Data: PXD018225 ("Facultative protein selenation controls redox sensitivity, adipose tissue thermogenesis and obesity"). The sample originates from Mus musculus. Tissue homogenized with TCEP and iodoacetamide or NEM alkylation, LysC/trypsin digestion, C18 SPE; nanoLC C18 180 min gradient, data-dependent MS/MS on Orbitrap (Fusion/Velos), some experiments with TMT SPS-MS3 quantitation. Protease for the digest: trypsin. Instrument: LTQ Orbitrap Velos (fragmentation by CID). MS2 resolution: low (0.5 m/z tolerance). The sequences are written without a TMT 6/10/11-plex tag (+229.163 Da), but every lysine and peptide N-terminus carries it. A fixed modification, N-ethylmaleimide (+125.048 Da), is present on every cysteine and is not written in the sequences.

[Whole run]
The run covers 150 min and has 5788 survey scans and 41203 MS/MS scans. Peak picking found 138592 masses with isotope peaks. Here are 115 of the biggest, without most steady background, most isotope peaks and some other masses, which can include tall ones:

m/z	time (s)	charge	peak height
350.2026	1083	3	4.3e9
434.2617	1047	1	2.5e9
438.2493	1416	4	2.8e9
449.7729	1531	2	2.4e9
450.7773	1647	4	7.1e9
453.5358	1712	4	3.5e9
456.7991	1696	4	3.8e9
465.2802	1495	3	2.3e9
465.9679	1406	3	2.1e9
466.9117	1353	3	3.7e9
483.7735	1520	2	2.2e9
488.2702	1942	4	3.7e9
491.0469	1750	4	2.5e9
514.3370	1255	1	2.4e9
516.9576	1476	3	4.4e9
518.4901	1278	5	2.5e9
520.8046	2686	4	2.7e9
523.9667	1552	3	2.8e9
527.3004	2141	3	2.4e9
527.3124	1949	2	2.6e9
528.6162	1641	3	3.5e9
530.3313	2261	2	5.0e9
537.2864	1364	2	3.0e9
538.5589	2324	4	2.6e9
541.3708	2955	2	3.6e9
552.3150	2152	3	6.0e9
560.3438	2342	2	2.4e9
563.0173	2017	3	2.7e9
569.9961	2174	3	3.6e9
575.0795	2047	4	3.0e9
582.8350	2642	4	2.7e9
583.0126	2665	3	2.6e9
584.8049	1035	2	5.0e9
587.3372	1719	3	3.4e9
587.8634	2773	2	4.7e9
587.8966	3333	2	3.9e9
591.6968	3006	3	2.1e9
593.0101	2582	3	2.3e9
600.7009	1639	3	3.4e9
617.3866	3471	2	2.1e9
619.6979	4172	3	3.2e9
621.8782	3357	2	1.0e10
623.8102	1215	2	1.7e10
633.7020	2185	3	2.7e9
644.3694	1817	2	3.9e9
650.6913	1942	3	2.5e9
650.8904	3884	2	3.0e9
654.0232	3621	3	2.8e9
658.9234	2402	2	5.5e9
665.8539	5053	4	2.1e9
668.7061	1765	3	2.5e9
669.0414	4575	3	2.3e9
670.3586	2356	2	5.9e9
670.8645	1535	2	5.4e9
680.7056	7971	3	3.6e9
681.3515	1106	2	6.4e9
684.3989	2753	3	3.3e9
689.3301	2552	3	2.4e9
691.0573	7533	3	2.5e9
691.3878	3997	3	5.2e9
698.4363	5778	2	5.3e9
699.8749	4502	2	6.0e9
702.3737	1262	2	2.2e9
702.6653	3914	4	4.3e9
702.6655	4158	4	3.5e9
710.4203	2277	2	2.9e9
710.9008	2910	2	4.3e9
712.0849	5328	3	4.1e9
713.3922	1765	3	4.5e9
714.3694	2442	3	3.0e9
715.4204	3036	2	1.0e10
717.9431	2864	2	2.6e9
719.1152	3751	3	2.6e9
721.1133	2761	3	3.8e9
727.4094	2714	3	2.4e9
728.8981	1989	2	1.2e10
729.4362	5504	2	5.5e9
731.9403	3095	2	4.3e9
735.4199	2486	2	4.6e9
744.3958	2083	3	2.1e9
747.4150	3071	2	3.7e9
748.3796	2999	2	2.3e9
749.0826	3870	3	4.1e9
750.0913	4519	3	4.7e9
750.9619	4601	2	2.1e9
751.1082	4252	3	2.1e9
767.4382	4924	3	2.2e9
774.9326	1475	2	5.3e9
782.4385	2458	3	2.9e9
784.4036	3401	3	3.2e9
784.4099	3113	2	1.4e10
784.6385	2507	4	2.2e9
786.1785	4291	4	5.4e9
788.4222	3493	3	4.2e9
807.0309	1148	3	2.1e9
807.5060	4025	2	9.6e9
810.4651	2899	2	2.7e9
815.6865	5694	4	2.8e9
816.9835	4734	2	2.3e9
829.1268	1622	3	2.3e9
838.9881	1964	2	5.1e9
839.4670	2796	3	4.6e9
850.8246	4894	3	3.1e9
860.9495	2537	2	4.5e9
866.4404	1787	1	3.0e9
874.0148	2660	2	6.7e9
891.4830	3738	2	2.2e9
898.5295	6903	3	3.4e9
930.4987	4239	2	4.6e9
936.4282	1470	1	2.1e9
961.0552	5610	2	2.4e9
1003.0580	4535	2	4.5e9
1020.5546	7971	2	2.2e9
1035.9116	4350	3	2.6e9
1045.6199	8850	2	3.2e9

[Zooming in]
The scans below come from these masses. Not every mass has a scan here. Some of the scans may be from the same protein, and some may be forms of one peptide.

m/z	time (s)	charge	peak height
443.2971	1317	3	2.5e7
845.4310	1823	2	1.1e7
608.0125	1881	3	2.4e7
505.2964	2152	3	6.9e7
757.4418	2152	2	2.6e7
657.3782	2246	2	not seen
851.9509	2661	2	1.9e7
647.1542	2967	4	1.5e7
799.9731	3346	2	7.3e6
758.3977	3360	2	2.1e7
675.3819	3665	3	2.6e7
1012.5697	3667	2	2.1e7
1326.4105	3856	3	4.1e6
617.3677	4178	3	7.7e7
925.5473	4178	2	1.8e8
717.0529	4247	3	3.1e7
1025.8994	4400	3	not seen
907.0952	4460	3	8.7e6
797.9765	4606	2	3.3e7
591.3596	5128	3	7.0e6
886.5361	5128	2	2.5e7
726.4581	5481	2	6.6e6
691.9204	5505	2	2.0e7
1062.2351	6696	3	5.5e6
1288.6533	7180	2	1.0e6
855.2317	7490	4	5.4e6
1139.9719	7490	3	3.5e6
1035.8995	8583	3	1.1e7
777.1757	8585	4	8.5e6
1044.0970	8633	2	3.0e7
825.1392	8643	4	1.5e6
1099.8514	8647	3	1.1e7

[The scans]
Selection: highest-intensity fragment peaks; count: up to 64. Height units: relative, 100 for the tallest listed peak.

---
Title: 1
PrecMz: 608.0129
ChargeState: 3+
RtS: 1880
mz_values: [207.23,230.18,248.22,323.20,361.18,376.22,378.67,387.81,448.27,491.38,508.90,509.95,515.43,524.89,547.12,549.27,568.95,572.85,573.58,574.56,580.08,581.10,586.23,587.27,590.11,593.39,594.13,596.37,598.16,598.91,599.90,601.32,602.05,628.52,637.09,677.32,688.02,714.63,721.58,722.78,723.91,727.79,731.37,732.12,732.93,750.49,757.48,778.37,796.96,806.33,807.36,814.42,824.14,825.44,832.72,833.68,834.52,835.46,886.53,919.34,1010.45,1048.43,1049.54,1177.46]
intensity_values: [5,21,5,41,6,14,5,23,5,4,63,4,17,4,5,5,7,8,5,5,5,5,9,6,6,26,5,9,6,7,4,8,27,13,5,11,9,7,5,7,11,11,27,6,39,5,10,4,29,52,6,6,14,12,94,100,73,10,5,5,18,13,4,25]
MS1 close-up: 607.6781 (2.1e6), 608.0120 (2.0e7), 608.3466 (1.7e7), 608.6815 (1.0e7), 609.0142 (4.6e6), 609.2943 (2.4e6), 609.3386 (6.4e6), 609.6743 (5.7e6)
Likeliest peptide: MSTQELEELRK [0.99]
Protein: Gamma-tubulin complex component 2 (Tubgcp2, Q921G8)
Annotation: [(323.20, "y_3(2+)"), (361.18, "b_1"), (376.22, "y_1"), (387.81, "y_4(2+)"), (448.27, "b_2"), (508.90, "y_6(2+)"), (524.89, "b_7(2+)"), (549.27, "b_3"), (602.05, "precursor-H2O(3+)"), (628.52, "y_8-H2O(2+) or y_3-NH3"), (677.32, "b_4"), (688.02, "y_9(2+)"), (723.91, "b_10(2+)"), (731.37, "y_10(2+)"), (757.48, "y_4-NH3"), (806.33, "b_5"), (807.36, "b_5 iso1"), (919.34, "b_6"), (1048.43, "b_7"), (1049.54, "b_7 iso1"), (1177.46, "b_8")]

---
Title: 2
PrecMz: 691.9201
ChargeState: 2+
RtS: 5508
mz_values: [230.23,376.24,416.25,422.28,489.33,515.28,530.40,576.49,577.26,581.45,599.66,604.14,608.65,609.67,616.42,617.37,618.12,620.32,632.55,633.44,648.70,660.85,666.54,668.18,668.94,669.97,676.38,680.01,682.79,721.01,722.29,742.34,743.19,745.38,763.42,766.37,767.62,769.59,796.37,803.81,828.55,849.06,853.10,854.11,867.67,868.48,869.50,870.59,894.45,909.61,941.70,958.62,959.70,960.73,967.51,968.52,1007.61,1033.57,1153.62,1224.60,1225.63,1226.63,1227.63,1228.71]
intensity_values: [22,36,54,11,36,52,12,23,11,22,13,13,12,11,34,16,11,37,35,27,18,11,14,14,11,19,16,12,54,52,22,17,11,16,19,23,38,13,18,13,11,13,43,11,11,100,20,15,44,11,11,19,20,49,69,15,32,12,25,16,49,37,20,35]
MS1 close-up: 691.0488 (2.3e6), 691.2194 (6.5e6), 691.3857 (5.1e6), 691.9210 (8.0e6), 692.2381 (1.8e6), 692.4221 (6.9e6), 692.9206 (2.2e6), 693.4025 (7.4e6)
Likeliest peptide: WVTFMLK [0.99]
Protein: Myoferlin (Myof, Q69ZN7)
Annotation: [(376.24, "y_1"), (416.25, "b_1"), (489.33, "y_2"), (515.28, "b_2"), (616.42, "b_3"), (617.37, "b_3 iso1"), (620.32, "y_3"), (682.79, "precursor-H2O(2+)"), (745.38, "b_4-H2O"), (763.42, "b_4"), (767.62, "y_4"), (868.48, "y_5"), (869.50, "y_5 iso1"), (894.45, "b_5"), (967.51, "y_6"), (968.52, "y_6 iso1"), (1007.61, "b_6")]

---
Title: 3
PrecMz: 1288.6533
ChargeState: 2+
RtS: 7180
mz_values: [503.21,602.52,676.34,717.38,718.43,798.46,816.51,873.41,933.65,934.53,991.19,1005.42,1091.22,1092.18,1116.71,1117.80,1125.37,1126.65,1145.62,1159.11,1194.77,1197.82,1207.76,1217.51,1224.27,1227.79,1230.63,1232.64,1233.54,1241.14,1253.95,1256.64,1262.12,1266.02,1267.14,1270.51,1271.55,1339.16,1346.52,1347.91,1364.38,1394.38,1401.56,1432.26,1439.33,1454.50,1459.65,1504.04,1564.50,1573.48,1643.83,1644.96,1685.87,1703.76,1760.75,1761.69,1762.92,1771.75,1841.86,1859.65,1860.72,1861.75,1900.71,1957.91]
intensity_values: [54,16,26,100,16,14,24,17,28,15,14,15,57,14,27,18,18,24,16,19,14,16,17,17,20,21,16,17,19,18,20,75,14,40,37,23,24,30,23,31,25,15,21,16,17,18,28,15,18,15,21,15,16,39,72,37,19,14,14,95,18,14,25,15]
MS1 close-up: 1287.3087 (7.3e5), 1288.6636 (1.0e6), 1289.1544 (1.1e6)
Likeliest peptide: GTDVDVGPFLNSLVQEGEWER [0.99]
Protein: GATOR2 complex protein MIOS (Mios, Q8VE19)
Annotation: [(503.21, "b_3"), (602.52, "b_4"), (676.34, "y_5"), (717.38, "b_5"), (718.43, "b_5 iso1"), (798.46, "b_6-H2O"), (816.51, "b_6"), (873.41, "b_7"), (1145.62, "y_9 or y_20(2+)"), (1230.63, "b_10"), (1232.64, "y_10"), (1346.52, "y_11"), (1459.65, "y_12"), (1643.83, "b_14"), (1644.96, "b_14 iso1"), (1703.76, "y_14"), (1760.75, "y_15"), (1761.69, "y_15 iso1"), (1771.75, "b_15"), (1841.86, "y_16-H2O"), (1859.65, "y_16"), (1860.72, "y_16 iso1"), (1957.91, "b_17")]

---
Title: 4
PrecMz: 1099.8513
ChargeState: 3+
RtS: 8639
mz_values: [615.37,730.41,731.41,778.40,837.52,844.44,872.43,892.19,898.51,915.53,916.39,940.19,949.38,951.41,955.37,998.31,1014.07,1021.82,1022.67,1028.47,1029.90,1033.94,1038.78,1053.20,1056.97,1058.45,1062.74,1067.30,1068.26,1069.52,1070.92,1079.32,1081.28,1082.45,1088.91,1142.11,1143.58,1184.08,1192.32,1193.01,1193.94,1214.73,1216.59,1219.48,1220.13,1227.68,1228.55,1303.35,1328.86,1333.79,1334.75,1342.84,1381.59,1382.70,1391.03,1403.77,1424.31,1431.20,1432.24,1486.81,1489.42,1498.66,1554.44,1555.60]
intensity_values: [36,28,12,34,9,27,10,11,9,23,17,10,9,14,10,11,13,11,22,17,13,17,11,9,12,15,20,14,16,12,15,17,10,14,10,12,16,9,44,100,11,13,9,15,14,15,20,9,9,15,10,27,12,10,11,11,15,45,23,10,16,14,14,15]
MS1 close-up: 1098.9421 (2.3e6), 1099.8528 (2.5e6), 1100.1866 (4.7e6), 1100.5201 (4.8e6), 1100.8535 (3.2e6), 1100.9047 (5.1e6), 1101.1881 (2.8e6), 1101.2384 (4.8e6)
Likeliest peptide: SDFEENGSMDNVCLFLNLANDPTIER [0.90]
Protein: V-type proton ATPase subunit B, brain isoform (Atp6v1b2, P62814)
Annotation: [(615.37, "y_5"), (730.41, "y_6"), (731.41, "y_6 iso1"), (837.52, "b_5"), (844.44, "y_7"), (872.43, "y_14(2+)"), (915.53, "y_8"), (951.41, "b_6"), (1028.47, "y_9"), (1069.52, "b_16-H2O(2+)"), (1192.32, "b_18(2+)"), (1227.68, "b_19(2+)")]

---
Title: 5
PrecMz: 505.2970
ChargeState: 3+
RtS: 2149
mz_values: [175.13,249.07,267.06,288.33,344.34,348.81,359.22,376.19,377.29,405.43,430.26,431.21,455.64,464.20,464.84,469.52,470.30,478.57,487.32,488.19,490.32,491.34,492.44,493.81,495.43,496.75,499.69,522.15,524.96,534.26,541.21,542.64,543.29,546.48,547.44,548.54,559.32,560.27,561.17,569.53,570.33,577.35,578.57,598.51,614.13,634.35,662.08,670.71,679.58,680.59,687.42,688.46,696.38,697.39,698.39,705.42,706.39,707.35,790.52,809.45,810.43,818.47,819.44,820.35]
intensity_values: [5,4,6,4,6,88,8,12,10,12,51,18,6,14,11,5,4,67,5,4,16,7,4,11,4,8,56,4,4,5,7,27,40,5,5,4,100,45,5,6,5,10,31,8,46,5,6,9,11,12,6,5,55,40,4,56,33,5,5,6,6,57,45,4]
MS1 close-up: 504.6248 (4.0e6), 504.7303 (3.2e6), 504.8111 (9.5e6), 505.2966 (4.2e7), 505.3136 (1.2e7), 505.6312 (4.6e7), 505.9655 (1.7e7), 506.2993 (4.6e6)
Likeliest peptide: FLSQIHEAALR [0.99]
Protein: Myoferlin (Myof, Q69ZN7)
Annotation: [(175.13, "y_1"), (288.33, "y_2"), (348.81, "y_6(2+)"), (359.22, "y_3"), (405.43, "y_7(2+)"), (430.26, "y_4"), (431.21, "y_4 iso1"), (478.57, "b_6(2+)"), (490.32, "b_2"), (491.34, "b_2 iso1"), (543.29, "b_7(2+)"), (559.32, "y_5"), (560.27, "y_5 iso1"), (577.35, "b_3"), (578.57, "b_8(2+)"), (614.13, "b_9(2+)"), (670.71, "b_10(2+)"), (687.42, "b_4-H2O"), (696.38, "y_6"), (705.42, "b_4"), (706.39, "b_4 iso1"), (809.45, "y_7"), (818.47, "b_5")]

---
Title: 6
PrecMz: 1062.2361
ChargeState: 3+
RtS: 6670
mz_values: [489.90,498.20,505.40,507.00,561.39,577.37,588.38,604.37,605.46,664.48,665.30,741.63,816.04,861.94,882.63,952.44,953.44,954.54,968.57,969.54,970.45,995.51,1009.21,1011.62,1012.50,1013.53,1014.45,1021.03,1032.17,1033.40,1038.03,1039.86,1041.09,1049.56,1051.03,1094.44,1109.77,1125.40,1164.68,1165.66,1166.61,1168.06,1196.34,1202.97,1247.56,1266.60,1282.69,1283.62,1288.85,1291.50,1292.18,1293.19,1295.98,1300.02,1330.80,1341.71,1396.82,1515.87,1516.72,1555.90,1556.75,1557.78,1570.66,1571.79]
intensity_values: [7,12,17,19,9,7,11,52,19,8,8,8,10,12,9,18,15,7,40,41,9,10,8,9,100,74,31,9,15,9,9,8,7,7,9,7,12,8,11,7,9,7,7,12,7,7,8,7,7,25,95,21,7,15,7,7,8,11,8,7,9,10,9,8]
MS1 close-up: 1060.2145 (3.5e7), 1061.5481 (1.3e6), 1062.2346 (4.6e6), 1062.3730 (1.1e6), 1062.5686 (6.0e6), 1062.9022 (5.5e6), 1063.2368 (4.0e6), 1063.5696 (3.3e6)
Likeliest peptide: SSTVPPGLPVYLDLCYIPNHSNSK [0.99]
Protein: Microtubule-associated protein 1B (Map1b, P14873)
Annotation: [(505.40, "b_3"), (507.00, "y_7(2+)"), (577.37, "y_3"), (604.37, "b_4"), (605.46, "b_4 iso1"), (664.48, "y_4"), (968.57, "b_8"), (995.51, "y_7-NH3"), (1012.50, "y_7"), (1013.53, "y_7 iso1"), (1164.68, "b_10"), (1288.85, "y_9"), (1291.50, "y_20(2+)"), (1555.90, "b_13")]

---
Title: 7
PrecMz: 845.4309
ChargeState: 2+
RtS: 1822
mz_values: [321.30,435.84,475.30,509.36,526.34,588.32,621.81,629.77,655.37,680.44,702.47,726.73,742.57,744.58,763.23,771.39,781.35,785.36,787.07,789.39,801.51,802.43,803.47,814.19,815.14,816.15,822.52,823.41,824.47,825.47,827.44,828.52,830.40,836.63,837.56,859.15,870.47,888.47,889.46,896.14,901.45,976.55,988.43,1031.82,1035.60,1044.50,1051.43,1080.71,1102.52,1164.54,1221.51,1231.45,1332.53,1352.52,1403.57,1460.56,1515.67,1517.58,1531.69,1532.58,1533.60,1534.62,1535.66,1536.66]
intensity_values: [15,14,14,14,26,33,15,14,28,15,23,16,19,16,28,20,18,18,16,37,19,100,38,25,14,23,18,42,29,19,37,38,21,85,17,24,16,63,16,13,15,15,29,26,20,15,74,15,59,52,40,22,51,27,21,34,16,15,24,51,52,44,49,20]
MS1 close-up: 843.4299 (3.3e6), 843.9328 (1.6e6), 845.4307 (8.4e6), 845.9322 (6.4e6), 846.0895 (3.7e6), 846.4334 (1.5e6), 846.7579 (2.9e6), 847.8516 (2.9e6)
Likeliest peptide: GATENSVYLGMYR [0.99]
Protein: Eukaryotic translation initiation factor 2-alpha kinase 3 (Eif2ak3, Q9Z2B5)
Annotation: [(526.34, "y_4"), (588.32, "b_4"), (702.47, "b_5 or y_12(2+)"), (771.39, "b_6-H2O"), (785.36, "y_6-NH3"), (789.39, "b_6"), (802.43, "y_6"), (803.47, "y_6 iso1"), (836.63, "precursor-H2O(2+)"), (870.47, "b_7-H2O"), (888.47, "b_7"), (889.46, "b_7 iso1"), (901.45, "y_7"), (988.43, "y_8"), (1051.43, "b_8"), (1102.52, "y_9"), (1164.54, "b_9"), (1221.51, "b_10"), (1231.45, "y_10"), (1332.53, "y_11"), (1352.52, "b_11"), (1403.57, "y_12"), (1515.67, "b_12")]

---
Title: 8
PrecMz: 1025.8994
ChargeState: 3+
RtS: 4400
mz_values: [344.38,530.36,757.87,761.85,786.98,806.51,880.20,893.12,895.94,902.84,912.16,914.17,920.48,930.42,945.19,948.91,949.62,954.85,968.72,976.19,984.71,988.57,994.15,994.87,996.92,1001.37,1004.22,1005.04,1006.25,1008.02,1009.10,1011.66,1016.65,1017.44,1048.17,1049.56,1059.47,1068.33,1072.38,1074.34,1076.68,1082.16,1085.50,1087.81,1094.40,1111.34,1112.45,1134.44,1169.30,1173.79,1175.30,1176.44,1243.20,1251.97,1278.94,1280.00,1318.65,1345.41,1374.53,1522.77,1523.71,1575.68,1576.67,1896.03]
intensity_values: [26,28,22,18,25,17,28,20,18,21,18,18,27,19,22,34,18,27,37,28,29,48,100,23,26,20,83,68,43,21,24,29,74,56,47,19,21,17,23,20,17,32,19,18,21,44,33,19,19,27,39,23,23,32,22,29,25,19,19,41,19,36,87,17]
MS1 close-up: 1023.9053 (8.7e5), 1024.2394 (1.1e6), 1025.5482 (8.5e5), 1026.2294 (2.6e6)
Likeliest peptide: no reliable match

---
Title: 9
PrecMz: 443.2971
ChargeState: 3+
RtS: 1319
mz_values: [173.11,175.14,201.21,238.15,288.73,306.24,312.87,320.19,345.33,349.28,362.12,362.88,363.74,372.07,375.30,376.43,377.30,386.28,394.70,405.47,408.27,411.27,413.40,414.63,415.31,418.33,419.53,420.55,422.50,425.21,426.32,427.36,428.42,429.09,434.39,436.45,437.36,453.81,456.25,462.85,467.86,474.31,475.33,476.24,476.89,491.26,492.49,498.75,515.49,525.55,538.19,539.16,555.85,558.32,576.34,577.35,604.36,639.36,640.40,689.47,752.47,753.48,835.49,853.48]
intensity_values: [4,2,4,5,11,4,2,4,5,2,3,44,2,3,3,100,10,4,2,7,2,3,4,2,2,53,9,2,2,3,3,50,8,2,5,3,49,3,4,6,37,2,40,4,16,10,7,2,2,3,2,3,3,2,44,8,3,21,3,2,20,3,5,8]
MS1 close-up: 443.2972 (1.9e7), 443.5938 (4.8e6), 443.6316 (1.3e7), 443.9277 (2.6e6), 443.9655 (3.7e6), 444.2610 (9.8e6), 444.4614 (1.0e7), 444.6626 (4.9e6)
Likeliest peptide: ALQPLSLK [0.30]
Protein: Transmembrane protease serine 9 (Tmprss9, P69525), if the peptide is right
Annotation: [(288.73, "y_3(2+)"), (345.33, "y_4(2+)"), (376.43, "y_1"), (377.30, "y_1 iso1"), (386.28, "a_2"), (437.36, "precursor-H2O(3+)"), (467.86, "b_7-H2O(2+)"), (476.89, "b_7(2+)"), (576.34, "y_3"), (577.35, "y_3 iso1"), (639.36, "b_4"), (640.40, "b_4 iso1"), (689.47, "y_4"), (752.47, "b_5"), (753.48, "b_5 iso1")]

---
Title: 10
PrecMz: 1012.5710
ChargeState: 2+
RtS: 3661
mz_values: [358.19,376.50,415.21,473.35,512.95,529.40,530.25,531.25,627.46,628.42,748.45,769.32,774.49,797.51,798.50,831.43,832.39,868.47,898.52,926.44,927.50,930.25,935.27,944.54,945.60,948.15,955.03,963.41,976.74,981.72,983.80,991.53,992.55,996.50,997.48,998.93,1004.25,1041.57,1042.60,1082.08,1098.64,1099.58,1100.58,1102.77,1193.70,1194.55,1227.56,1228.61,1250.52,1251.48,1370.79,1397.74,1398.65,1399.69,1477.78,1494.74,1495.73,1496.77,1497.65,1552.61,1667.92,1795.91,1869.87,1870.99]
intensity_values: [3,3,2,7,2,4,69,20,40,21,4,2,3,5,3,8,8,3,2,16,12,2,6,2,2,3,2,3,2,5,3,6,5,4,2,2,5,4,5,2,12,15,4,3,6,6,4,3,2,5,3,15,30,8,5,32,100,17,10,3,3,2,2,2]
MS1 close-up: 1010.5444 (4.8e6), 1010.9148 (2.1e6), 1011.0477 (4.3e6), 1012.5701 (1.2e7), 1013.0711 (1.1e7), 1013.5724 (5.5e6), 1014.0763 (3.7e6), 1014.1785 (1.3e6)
Likeliest peptide: QGDPGIEGPIGFPGPK [0.99]
Protein: Collagen alpha-2(VI) chain (Col6a2, Q02788)
Annotation: [(358.19, "b_1"), (415.21, "b_2"), (473.35, "y_2"), (530.25, "b_3 or y_3"), (627.46, "y_4"), (628.42, "y_4 iso1"), (774.49, "y_5"), (797.51, "b_6"), (798.50, "b_6 iso1"), (831.43, "y_6"), (898.52, "a_7"), (926.44, "b_7"), (944.54, "y_7"), (1041.57, "y_8"), (1098.64, "y_9"), (1193.70, "b_10"), (1227.56, "y_10"), (1228.61, "y_10 iso1"), (1250.52, "b_11"), (1397.74, "y_12 or b_12"), (1494.74, "y_13 or b_13")]

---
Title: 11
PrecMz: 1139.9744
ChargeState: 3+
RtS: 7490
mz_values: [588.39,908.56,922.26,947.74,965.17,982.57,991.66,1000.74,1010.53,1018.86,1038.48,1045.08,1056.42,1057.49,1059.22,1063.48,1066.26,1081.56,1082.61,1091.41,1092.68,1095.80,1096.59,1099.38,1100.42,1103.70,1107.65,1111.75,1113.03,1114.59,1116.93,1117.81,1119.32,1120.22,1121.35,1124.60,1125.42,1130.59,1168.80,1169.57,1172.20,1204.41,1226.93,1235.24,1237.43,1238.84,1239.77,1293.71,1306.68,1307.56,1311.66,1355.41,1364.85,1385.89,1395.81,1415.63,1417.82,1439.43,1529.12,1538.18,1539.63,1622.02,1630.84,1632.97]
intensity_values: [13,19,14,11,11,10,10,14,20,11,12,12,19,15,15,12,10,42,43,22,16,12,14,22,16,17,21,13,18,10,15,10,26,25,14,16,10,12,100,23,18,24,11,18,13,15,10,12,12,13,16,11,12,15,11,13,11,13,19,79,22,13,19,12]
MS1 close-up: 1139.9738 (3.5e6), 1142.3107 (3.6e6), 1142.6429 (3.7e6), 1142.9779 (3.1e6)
Likeliest peptide: LPCQTLAPGPELGPSTAELKLEALTQR as its M+1 isotope [0.90]
Protein: LIM domain-containing protein 1 (Limd1, Q9QXD8)
Annotation: [(588.39, "y_5"), (908.56, "b_15(2+)"), (922.26, "y_15(2+)"), (1010.53, "b_6"), (1059.22, "b_18(2+)"), (1063.48, "b_7-H2O"), (1081.56, "b_7"), (1082.61, "y_18-H2O(2+)"), (1168.80, "y_20(2+)"), (1204.41, "y_21(2+)"), (1311.66, "y_23(2+)"), (1415.63, "b_22(2+)"), (1538.18, "y_26(2+)"), (1622.02, "b_26(2+)")]

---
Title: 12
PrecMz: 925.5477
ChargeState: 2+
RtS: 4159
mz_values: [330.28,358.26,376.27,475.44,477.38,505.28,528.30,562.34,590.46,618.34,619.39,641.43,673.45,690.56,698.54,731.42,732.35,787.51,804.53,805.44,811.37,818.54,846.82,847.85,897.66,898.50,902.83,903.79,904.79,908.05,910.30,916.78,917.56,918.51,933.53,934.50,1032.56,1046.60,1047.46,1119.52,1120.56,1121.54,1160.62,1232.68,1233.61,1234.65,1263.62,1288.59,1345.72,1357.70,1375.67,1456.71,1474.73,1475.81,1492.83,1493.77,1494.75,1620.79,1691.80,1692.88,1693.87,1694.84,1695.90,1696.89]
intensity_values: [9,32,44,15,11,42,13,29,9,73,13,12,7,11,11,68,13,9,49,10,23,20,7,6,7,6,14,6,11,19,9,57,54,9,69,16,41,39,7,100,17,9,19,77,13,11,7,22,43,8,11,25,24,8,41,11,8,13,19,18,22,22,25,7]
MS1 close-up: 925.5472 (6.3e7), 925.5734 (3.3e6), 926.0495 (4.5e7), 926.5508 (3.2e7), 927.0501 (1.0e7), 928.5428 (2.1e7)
Likeliest peptide: QFLLSDINQSVK [0.99]
Protein: Phenylalanine--tRNA ligase, mitochondrial (Fars2, Q99M01)
Annotation: [(330.28, "a_1"), (358.26, "b_1 or y_1-H2O"), (376.27, "y_1"), (475.44, "y_2"), (477.38, "a_2"), (505.28, "b_2"), (562.34, "y_3"), (590.46, "a_3"), (618.34, "b_3"), (619.39, "b_3 iso1"), (690.56, "y_4"), (731.42, "b_4"), (732.35, "b_4 iso1"), (787.51, "y_5-NH3"), (804.53, "y_5"), (805.44, "y_5 iso1"), (818.54, "b_5"), (916.78, "precursor-H2O(2+)"), (917.56, "y_6"), (918.51, "y_6 iso1"), (933.53, "b_6"), (934.50, "b_6 iso1"), (1032.56, "y_7"), (1046.60, "b_7"), (1047.46, "b_7 iso1"), (1119.52, "y_8"), (1120.56, "y_8 iso1"), (1160.62, "b_8"), (1232.68, "y_9"), (1233.61, "y_9 iso1"), (1288.59, "b_9"), (1345.72, "y_10"), (1357.70, "b_10-H2O"), (1375.67, "b_10"), (1456.71, "b_11-H2O"), (1474.73, "b_11"), (1492.83, "y_11"), (1493.77, "y_11 iso1")]

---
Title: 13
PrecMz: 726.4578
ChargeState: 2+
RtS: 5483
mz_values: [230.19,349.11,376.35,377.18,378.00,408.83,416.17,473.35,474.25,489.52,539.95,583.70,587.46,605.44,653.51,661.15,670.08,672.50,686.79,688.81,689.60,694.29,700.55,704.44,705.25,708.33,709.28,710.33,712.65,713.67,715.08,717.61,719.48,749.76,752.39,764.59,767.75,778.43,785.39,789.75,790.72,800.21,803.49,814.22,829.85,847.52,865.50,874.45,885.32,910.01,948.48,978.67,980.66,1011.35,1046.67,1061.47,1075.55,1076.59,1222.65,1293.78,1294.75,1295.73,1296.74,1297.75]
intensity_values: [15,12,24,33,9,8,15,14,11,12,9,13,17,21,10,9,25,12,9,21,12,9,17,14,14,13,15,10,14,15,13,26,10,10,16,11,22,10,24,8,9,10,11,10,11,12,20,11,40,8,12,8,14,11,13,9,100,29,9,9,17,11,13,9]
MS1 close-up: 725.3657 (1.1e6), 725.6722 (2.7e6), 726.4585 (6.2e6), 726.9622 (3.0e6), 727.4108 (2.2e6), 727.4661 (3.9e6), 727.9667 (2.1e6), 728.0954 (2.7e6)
Likeliest peptide: FPLLFTQK [0.99]
Protein: Eukaryotic translation initiation factor 2-alpha kinase 3 (Eif2ak3, Q9Z2B5)
Annotation: [(349.11, "a_1"), (376.35, "y_1"), (377.18, "b_1"), (378.00, "b_1 iso1"), (587.46, "b_3"), (605.44, "y_3"), (700.55, "b_4"), (717.61, "precursor-H2O(2+)"), (752.39, "y_4"), (847.52, "b_5"), (865.50, "y_5"), (948.48, "b_6"), (978.67, "y_6"), (1075.55, "y_7")]

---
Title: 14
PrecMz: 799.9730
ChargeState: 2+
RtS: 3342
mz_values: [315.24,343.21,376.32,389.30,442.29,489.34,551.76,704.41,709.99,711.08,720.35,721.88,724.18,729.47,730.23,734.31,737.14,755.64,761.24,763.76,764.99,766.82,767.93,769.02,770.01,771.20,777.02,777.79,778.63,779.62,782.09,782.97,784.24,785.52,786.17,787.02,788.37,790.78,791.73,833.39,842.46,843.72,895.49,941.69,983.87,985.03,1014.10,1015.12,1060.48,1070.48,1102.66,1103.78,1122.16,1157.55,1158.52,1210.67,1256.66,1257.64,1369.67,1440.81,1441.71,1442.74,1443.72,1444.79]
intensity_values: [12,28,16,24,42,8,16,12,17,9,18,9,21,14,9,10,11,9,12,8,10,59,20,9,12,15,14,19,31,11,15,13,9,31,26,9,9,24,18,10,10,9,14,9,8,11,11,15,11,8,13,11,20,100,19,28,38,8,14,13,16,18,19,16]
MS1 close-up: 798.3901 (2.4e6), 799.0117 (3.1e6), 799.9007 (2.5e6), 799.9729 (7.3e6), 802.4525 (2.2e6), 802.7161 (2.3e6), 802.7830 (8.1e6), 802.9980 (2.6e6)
Likeliest peptide: IVPQVETVDTLR [0.99]
Protein: Mitogen-activated protein kinase kinase kinase 4 (Map3k4, O08648)
Annotation: [(315.24, "a_1"), (343.21, "b_1"), (389.30, "y_3"), (442.29, "b_2"), (704.41, "y_6"), (833.39, "y_7"), (895.49, "b_6"), (1060.48, "y_9"), (1157.55, "y_10"), (1158.52, "y_10 iso1"), (1210.67, "b_9"), (1256.66, "y_11"), (1257.64, "y_11 iso1")]

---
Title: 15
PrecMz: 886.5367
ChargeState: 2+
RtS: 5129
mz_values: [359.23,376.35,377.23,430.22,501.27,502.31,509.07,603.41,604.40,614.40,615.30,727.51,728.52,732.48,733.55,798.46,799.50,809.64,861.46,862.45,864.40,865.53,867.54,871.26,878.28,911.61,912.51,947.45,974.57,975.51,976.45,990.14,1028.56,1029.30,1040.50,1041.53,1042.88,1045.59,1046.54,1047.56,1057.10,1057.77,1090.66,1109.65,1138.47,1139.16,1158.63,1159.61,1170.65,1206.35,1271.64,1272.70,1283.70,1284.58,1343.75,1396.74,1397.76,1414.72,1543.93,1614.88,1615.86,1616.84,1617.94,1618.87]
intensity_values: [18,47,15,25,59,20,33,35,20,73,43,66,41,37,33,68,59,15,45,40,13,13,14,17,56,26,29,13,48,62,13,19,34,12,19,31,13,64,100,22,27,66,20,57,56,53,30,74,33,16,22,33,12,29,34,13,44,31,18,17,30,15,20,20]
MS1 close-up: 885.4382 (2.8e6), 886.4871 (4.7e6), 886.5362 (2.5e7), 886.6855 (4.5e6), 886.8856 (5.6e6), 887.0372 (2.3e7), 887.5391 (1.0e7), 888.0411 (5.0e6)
Likeliest peptide: EAALLALEENIK [0.99]
Protein: ATPase family gene 2 protein homolog A (Afg2a, Q3UMC0)
Annotation: [(359.23, "b_1"), (376.35, "y_1"), (377.23, "y_1 iso1"), (430.22, "b_2"), (501.27, "b_3"), (502.31, "b_3 iso1"), (603.41, "y_3"), (614.40, "b_4"), (727.51, "b_5"), (732.48, "y_4"), (798.46, "b_6"), (861.46, "y_5"), (911.61, "b_7"), (974.57, "y_6"), (1040.50, "b_8"), (1045.59, "y_7"), (1158.63, "y_8"), (1271.64, "y_9"), (1283.70, "b_10"), (1396.74, "b_11")]

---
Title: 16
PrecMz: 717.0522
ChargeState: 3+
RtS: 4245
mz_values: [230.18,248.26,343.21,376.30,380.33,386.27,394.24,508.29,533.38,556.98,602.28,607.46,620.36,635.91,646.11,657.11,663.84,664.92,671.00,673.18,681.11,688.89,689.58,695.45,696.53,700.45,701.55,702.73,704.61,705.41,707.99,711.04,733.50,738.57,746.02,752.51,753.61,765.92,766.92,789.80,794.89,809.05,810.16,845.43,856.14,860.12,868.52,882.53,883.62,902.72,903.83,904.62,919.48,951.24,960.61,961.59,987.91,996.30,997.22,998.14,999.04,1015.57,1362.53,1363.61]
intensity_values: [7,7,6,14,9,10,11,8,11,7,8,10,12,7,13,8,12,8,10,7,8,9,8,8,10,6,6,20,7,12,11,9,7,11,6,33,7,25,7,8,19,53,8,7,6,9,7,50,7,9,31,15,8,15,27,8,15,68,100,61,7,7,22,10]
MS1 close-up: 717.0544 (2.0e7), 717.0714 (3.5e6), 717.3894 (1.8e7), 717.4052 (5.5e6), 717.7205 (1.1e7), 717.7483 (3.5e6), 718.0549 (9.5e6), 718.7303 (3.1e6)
Likeliest peptide: LSKPCCYIFPGGR [0.99]
Protein: Microtubule-associated protein 1B (Map1b, P14873) (or a close relative)
Annotation: [(343.21, "b_1"), (386.27, "y_4"), (394.24, "b_3(2+)"), (533.38, "y_5"), (556.98, "b_5(2+)"), (646.11, "y_6"), (671.00, "b_6(2+)"), (711.04, "precursor-H2O(3+)"), (752.51, "b_7(2+)"), (809.05, "b_8(2+)"), (860.12, "y_11(2+)"), (882.53, "b_9(2+)"), (903.83, "y_12(2+)"), (987.91, "b_12(2+)"), (1362.53, "y_10"), (1363.61, "y_10 iso1")]

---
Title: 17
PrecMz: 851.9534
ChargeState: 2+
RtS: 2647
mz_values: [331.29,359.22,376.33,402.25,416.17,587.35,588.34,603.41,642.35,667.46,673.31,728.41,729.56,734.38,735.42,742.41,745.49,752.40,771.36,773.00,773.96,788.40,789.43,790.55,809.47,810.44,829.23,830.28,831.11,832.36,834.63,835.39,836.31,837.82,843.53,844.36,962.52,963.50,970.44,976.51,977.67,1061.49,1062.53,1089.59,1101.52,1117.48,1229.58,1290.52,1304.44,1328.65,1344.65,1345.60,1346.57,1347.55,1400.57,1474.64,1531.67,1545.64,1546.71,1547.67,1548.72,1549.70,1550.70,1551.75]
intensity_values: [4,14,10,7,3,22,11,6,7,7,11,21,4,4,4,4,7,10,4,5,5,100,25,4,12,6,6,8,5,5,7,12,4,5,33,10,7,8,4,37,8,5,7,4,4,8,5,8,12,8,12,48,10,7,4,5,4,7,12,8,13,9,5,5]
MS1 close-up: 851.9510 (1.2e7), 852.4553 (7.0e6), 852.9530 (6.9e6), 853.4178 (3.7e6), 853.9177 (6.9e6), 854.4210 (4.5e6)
Likeliest peptide: EPGEVCFPGGK [0.99]
Protein: Peroxisomal coenzyme A diphosphatase NUDT7 (Nudt7, Q99P30)
Annotation: [(331.29, "a_1"), (359.22, "b_1"), (376.33, "y_1"), (587.35, "y_4"), (588.34, "y_4 iso1"), (642.35, "b_4"), (673.31, "y_10(2+)"), (734.38, "y_5"), (962.52, "y_6"), (1061.49, "y_7"), (1229.58, "y_9-H2O"), (1344.65, "y_10")]

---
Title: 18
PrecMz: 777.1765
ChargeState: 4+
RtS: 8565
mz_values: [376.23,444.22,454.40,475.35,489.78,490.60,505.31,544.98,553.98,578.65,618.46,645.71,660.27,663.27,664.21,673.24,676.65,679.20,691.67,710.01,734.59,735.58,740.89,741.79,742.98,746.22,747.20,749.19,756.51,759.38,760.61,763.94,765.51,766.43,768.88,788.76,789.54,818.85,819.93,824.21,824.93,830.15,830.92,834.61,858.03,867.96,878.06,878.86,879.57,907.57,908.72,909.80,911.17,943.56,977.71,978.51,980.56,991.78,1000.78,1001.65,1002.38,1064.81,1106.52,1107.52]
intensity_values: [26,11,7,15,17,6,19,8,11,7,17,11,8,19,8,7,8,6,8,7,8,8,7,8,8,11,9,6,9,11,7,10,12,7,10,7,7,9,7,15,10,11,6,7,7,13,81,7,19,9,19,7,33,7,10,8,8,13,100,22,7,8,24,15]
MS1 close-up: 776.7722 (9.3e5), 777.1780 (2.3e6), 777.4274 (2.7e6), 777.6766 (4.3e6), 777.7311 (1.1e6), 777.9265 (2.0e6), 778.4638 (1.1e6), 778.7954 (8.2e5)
Likeliest peptide: SGTSTPFAQPSPAAPGMLVVTNFLEK [0.99]
Protein: ATPase family gene 2 protein homolog A (Afg2a, Q3UMC0)
Annotation: [(376.23, "y_1"), (475.35, "b_3"), (505.31, "y_2"), (618.46, "y_3"), (663.27, "b_5"), (664.21, "b_5 iso1"), (756.51, "b_14-H2O(2+)"), (765.51, "y_4"), (766.43, "y_4 iso1"), (824.93, "y_13(2+)"), (879.57, "y_5"), (907.57, "b_7"), (908.72, "y_15(2+)"), (980.56, "y_6"), (1000.78, "y_17(2+)"), (1064.81, "y_18(2+)"), (1106.52, "b_9"), (1107.52, "b_9 iso1")]

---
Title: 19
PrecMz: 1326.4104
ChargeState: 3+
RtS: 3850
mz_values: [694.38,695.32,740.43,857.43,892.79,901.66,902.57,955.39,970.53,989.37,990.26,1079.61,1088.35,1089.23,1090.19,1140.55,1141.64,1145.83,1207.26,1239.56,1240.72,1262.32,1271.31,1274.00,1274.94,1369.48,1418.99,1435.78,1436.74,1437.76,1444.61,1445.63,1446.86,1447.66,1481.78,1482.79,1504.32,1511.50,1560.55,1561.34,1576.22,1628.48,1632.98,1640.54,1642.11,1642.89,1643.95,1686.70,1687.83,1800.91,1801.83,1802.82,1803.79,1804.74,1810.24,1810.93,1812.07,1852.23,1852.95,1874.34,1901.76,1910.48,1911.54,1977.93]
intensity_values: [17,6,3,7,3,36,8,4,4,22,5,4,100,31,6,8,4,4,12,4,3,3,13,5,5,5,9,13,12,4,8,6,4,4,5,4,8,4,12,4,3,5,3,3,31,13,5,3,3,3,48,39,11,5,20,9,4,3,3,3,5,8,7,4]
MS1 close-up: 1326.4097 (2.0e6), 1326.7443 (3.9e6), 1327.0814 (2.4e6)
Likeliest peptide: QPIEEEASSKEDPTPSKPVVGIIYPPPEVR as its M+1 isotope [0.99]
Protein: Splicing factor 3A subunit 1 (Sf3a1, Q8K4Z5)
Annotation: [(694.38, "y_6"), (695.32, "y_6 iso1"), (857.43, "y_7"), (901.66, "b_12(2+)"), (955.39, "b_6"), (970.53, "y_8"), (989.37, "y_16(2+)"), (1088.35, "y_18(2+)"), (1140.55, "y_10"), (1141.64, "y_10 iso1"), (1145.83, "y_19(2+)"), (1207.26, "y_29(3+)"), (1239.56, "y_11"), (1240.72, "y_11 iso1"), (1271.31, "b_17(2+)"), (1418.99, "b_20(2+)"), (1435.78, "y_13"), (1436.74, "y_13 iso1"), (1511.50, "y_24(2+)"), (1560.55, "b_23(2+)"), (1632.98, "b_24-H2O(2+)"), (1640.54, "y_26(2+)"), (1642.11, "b_24(2+)"), (1800.91, "y_29-H2O(2+)"), (1801.83, "b_12"), (1802.82, "b_12 iso1"), (1810.24, "y_29(2+)")]

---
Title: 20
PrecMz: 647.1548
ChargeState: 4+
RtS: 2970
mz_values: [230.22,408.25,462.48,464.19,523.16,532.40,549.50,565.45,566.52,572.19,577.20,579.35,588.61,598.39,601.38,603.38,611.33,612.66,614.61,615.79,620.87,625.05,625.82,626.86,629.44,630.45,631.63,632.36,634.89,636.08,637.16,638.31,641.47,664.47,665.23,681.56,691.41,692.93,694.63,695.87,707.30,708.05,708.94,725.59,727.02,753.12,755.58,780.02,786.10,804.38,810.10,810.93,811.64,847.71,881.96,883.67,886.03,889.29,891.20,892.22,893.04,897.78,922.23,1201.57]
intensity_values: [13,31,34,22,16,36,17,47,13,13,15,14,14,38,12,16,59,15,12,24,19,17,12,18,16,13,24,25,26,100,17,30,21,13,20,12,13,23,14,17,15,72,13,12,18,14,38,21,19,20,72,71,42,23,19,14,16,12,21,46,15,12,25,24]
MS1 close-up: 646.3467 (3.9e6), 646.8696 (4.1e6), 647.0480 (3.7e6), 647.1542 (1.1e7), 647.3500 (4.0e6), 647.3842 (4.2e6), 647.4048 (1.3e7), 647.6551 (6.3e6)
Likeliest peptide: KVEVIKPLVVEAETTSR [0.95]
Protein: 3-hydroxy-3-methylglutaryl-coenzyme A reductase (Hmgcr, Q01237)
Annotation: [(408.25, "b_3(2+)"), (464.19, "y_4"), (532.40, "b_8(3+)"), (565.45, "b_9(3+)"), (598.39, "b_10(3+)"), (601.38, "y_11(2+)"), (665.23, "b_12(3+)"), (692.93, "b_6(2+)"), (708.05, "b_13(3+)"), (780.02, "y_12(2+)"), (847.71, "b_9(2+)"), (886.03, "y_14(2+)"), (892.22, "y_8"), (893.04, "y_8 iso1"), (1201.57, "y_11")]

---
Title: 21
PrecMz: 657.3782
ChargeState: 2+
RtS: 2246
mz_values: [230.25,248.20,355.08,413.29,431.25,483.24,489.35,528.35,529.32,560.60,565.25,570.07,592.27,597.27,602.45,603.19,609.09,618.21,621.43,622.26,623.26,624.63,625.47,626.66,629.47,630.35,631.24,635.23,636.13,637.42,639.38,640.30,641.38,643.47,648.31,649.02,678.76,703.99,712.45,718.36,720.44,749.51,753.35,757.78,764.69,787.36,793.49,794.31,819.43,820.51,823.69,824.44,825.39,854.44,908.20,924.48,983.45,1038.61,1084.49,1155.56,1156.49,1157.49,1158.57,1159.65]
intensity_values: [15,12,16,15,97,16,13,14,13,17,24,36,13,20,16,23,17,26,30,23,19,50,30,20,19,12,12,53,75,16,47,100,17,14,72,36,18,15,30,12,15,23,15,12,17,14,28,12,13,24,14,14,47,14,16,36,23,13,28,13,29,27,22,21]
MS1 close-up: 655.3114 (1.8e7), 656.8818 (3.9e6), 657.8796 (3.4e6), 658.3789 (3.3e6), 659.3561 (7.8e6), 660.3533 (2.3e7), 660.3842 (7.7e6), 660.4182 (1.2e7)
Likeliest peptide: TYAFLVNTR [0.99]
Protein: Mesenteric estrogen-dependent adipogenesis protein (Medag, Q14BA6)
Annotation: [(489.35, "y_4"), (565.25, "b_3"), (602.45, "y_5"), (648.31, "precursor-H2O(2+)"), (712.45, "b_4"), (749.51, "y_6"), (820.51, "y_7"), (825.39, "b_5"), (924.48, "b_6"), (983.45, "y_8"), (1038.61, "b_7")]

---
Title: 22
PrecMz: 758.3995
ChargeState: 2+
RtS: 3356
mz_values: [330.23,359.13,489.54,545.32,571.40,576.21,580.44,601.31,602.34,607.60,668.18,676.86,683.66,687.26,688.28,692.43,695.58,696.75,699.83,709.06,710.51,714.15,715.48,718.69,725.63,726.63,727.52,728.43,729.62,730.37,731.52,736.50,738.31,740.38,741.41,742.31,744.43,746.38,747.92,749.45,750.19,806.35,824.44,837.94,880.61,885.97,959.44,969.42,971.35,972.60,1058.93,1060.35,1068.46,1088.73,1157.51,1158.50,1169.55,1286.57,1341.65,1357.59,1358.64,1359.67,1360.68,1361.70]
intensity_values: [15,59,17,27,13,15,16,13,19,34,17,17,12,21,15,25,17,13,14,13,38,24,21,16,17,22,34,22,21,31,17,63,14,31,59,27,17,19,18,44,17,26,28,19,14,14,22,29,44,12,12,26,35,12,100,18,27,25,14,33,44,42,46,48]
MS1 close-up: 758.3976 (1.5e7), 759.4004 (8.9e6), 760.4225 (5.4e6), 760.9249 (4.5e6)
Likeliest peptide: EWFNYVTATR [0.99]
Protein: Bridge-like lipid transfer protein family member 1 (Bltp1, A2AAE1)
Annotation: [(359.13, "b_1"), (545.32, "b_2"), (692.43, "b_3"), (710.51, "y_6"), (749.45, "precursor-H2O(2+)"), (806.35, "b_4"), (824.44, "y_7"), (969.42, "b_5"), (971.35, "y_8"), (1068.46, "b_6"), (1157.51, "y_9"), (1158.50, "y_9 iso1"), (1169.55, "b_7"), (1341.65, "b_9")]

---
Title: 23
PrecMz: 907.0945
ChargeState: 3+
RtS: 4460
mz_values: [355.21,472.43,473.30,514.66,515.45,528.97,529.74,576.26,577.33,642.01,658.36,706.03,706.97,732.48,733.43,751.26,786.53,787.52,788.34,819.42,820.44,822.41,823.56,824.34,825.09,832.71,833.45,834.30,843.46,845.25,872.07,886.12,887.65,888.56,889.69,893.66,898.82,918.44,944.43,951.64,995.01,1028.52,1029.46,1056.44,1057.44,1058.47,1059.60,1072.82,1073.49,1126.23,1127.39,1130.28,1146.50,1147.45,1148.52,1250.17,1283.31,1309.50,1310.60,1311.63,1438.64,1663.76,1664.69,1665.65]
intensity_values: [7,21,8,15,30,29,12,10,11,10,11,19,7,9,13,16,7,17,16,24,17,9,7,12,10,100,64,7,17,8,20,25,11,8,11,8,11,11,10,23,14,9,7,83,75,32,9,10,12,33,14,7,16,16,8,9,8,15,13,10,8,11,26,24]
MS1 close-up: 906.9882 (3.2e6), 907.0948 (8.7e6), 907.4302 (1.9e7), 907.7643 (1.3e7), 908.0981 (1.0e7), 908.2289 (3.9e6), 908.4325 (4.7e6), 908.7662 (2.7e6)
Likeliest peptide: FGSHCGIPEQYCVSGVNTWR [0.99]
Protein: Myoferlin (Myof, Q69ZN7)
Annotation: [(472.43, "b_6(2+)"), (528.97, "b_7(2+)"), (576.26, "y_4"), (577.33, "b_8(2+)"), (642.01, "b_9(2+)"), (658.36, "b_4"), (706.03, "b_10(2+)"), (787.52, "b_11(2+)"), (819.42, "y_7"), (832.71, "y_13(2+)"), (918.44, "y_8"), (1056.44, "b_7"), (1072.82, "b_16(2+)"), (1146.50, "y_9"), (1309.50, "y_10"), (1310.60, "y_10 iso1"), (1663.76, "y_13")]

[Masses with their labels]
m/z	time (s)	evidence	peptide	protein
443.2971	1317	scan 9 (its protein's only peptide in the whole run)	ALQPLSLK (only a guess)	Tmprss9, if the peptide is right (rests on one peptide)
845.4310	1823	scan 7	GATENSVYLGMYR	Eif2ak3
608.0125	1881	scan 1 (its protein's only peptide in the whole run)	MSTQELEELRK	Tubgcp2 (rests on one peptide)
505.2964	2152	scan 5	FLSQIHEAALR	Myof
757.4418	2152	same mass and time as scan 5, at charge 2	FLSQIHEAALR	Myof
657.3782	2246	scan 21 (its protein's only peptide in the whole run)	TYAFLVNTR	Medag (rests on one peptide)
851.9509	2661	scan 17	EPGEVCFPGGK	Nudt7
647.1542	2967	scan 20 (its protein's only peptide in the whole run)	KVEVIKPLVVEAETTSR	Hmgcr (rests on one peptide)
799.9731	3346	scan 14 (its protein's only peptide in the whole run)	IVPQVETVDTLR	Map3k4 (rests on one peptide)
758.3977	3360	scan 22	EWFNYVTATR	Bltp1
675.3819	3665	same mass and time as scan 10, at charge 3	QGDPGIEGPIGFPGPK	Col6a2
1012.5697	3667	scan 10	QGDPGIEGPIGFPGPK	Col6a2
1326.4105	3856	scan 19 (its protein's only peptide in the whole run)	QPIEEEASSKEDPTPSKPVVGIIYPPPEVR as its M+1 isotope	Sf3a1 (rests on one peptide)
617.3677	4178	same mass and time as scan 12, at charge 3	QFLLSDINQSVK	Fars2
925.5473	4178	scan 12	QFLLSDINQSVK	Fars2
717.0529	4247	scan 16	LSKPCCYIFPGGR	Map1b (or a close relative)
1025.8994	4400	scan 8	no label	-
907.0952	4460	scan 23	FGSHCGIPEQYCVSGVNTWR	Myof
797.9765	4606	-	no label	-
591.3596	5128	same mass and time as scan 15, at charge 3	EAALLALEENIK	Afg2a
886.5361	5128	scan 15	EAALLALEENIK	Afg2a
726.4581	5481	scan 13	FPLLFTQK	Eif2ak3
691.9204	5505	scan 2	WVTFMLK	Myof
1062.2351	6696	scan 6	SSTVPPGLPVYLDLCYIPNHSNSK	Map1b
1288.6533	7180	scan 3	GTDVDVGPFLNSLVQEGEWER	Mios
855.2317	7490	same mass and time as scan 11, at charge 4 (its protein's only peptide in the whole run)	LPCQTLAPGPELGPSTAELKLEALTQR as its M+1 isotope	Limd1 (rests on one peptide)
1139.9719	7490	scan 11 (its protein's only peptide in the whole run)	LPCQTLAPGPELGPSTAELKLEALTQR as its M+1 isotope	Limd1 (rests on one peptide)
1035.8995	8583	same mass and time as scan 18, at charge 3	SGTSTPFAQPSPAAPGMLVVTNFLEK	Afg2a
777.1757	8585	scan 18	SGTSTPFAQPSPAAPGMLVVTNFLEK	Afg2a
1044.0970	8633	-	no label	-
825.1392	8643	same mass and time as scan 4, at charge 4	SDFEENGSMDNVCLFLNLANDPTIER	Atp6v1b2
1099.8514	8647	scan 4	SDFEENGSMDNVCLFLNLANDPTIER	Atp6v1b2

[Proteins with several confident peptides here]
- Scans 2, 5 and 23: 3 peptides of Myoferlin (Myof, Q69ZN7). These scans cover residues 357-363, 716-726 and 1636-1655 of its 2048 residues.
- Scans 6 and 16: 2 peptides of Microtubule-associated protein 1B (Map1b, P14873). These scans cover residues 257-269 and 2343-2366 of its 2464 residues. 1 of the peptides could also come from a close relative.
- Scans 7 and 13: 2 peptides of Eukaryotic translation initiation factor 2-alpha kinase 3 (Eif2ak3, Q9Z2B5). These scans cover residues 376-388 and 1037-1044 of its 1114 residues.
- Scans 15 and 18: 2 peptides of ATPase family gene 2 protein homolog A (Afg2a, Q3UMC0). These scans cover residues 28-53 and 842-853 of its 893 residues.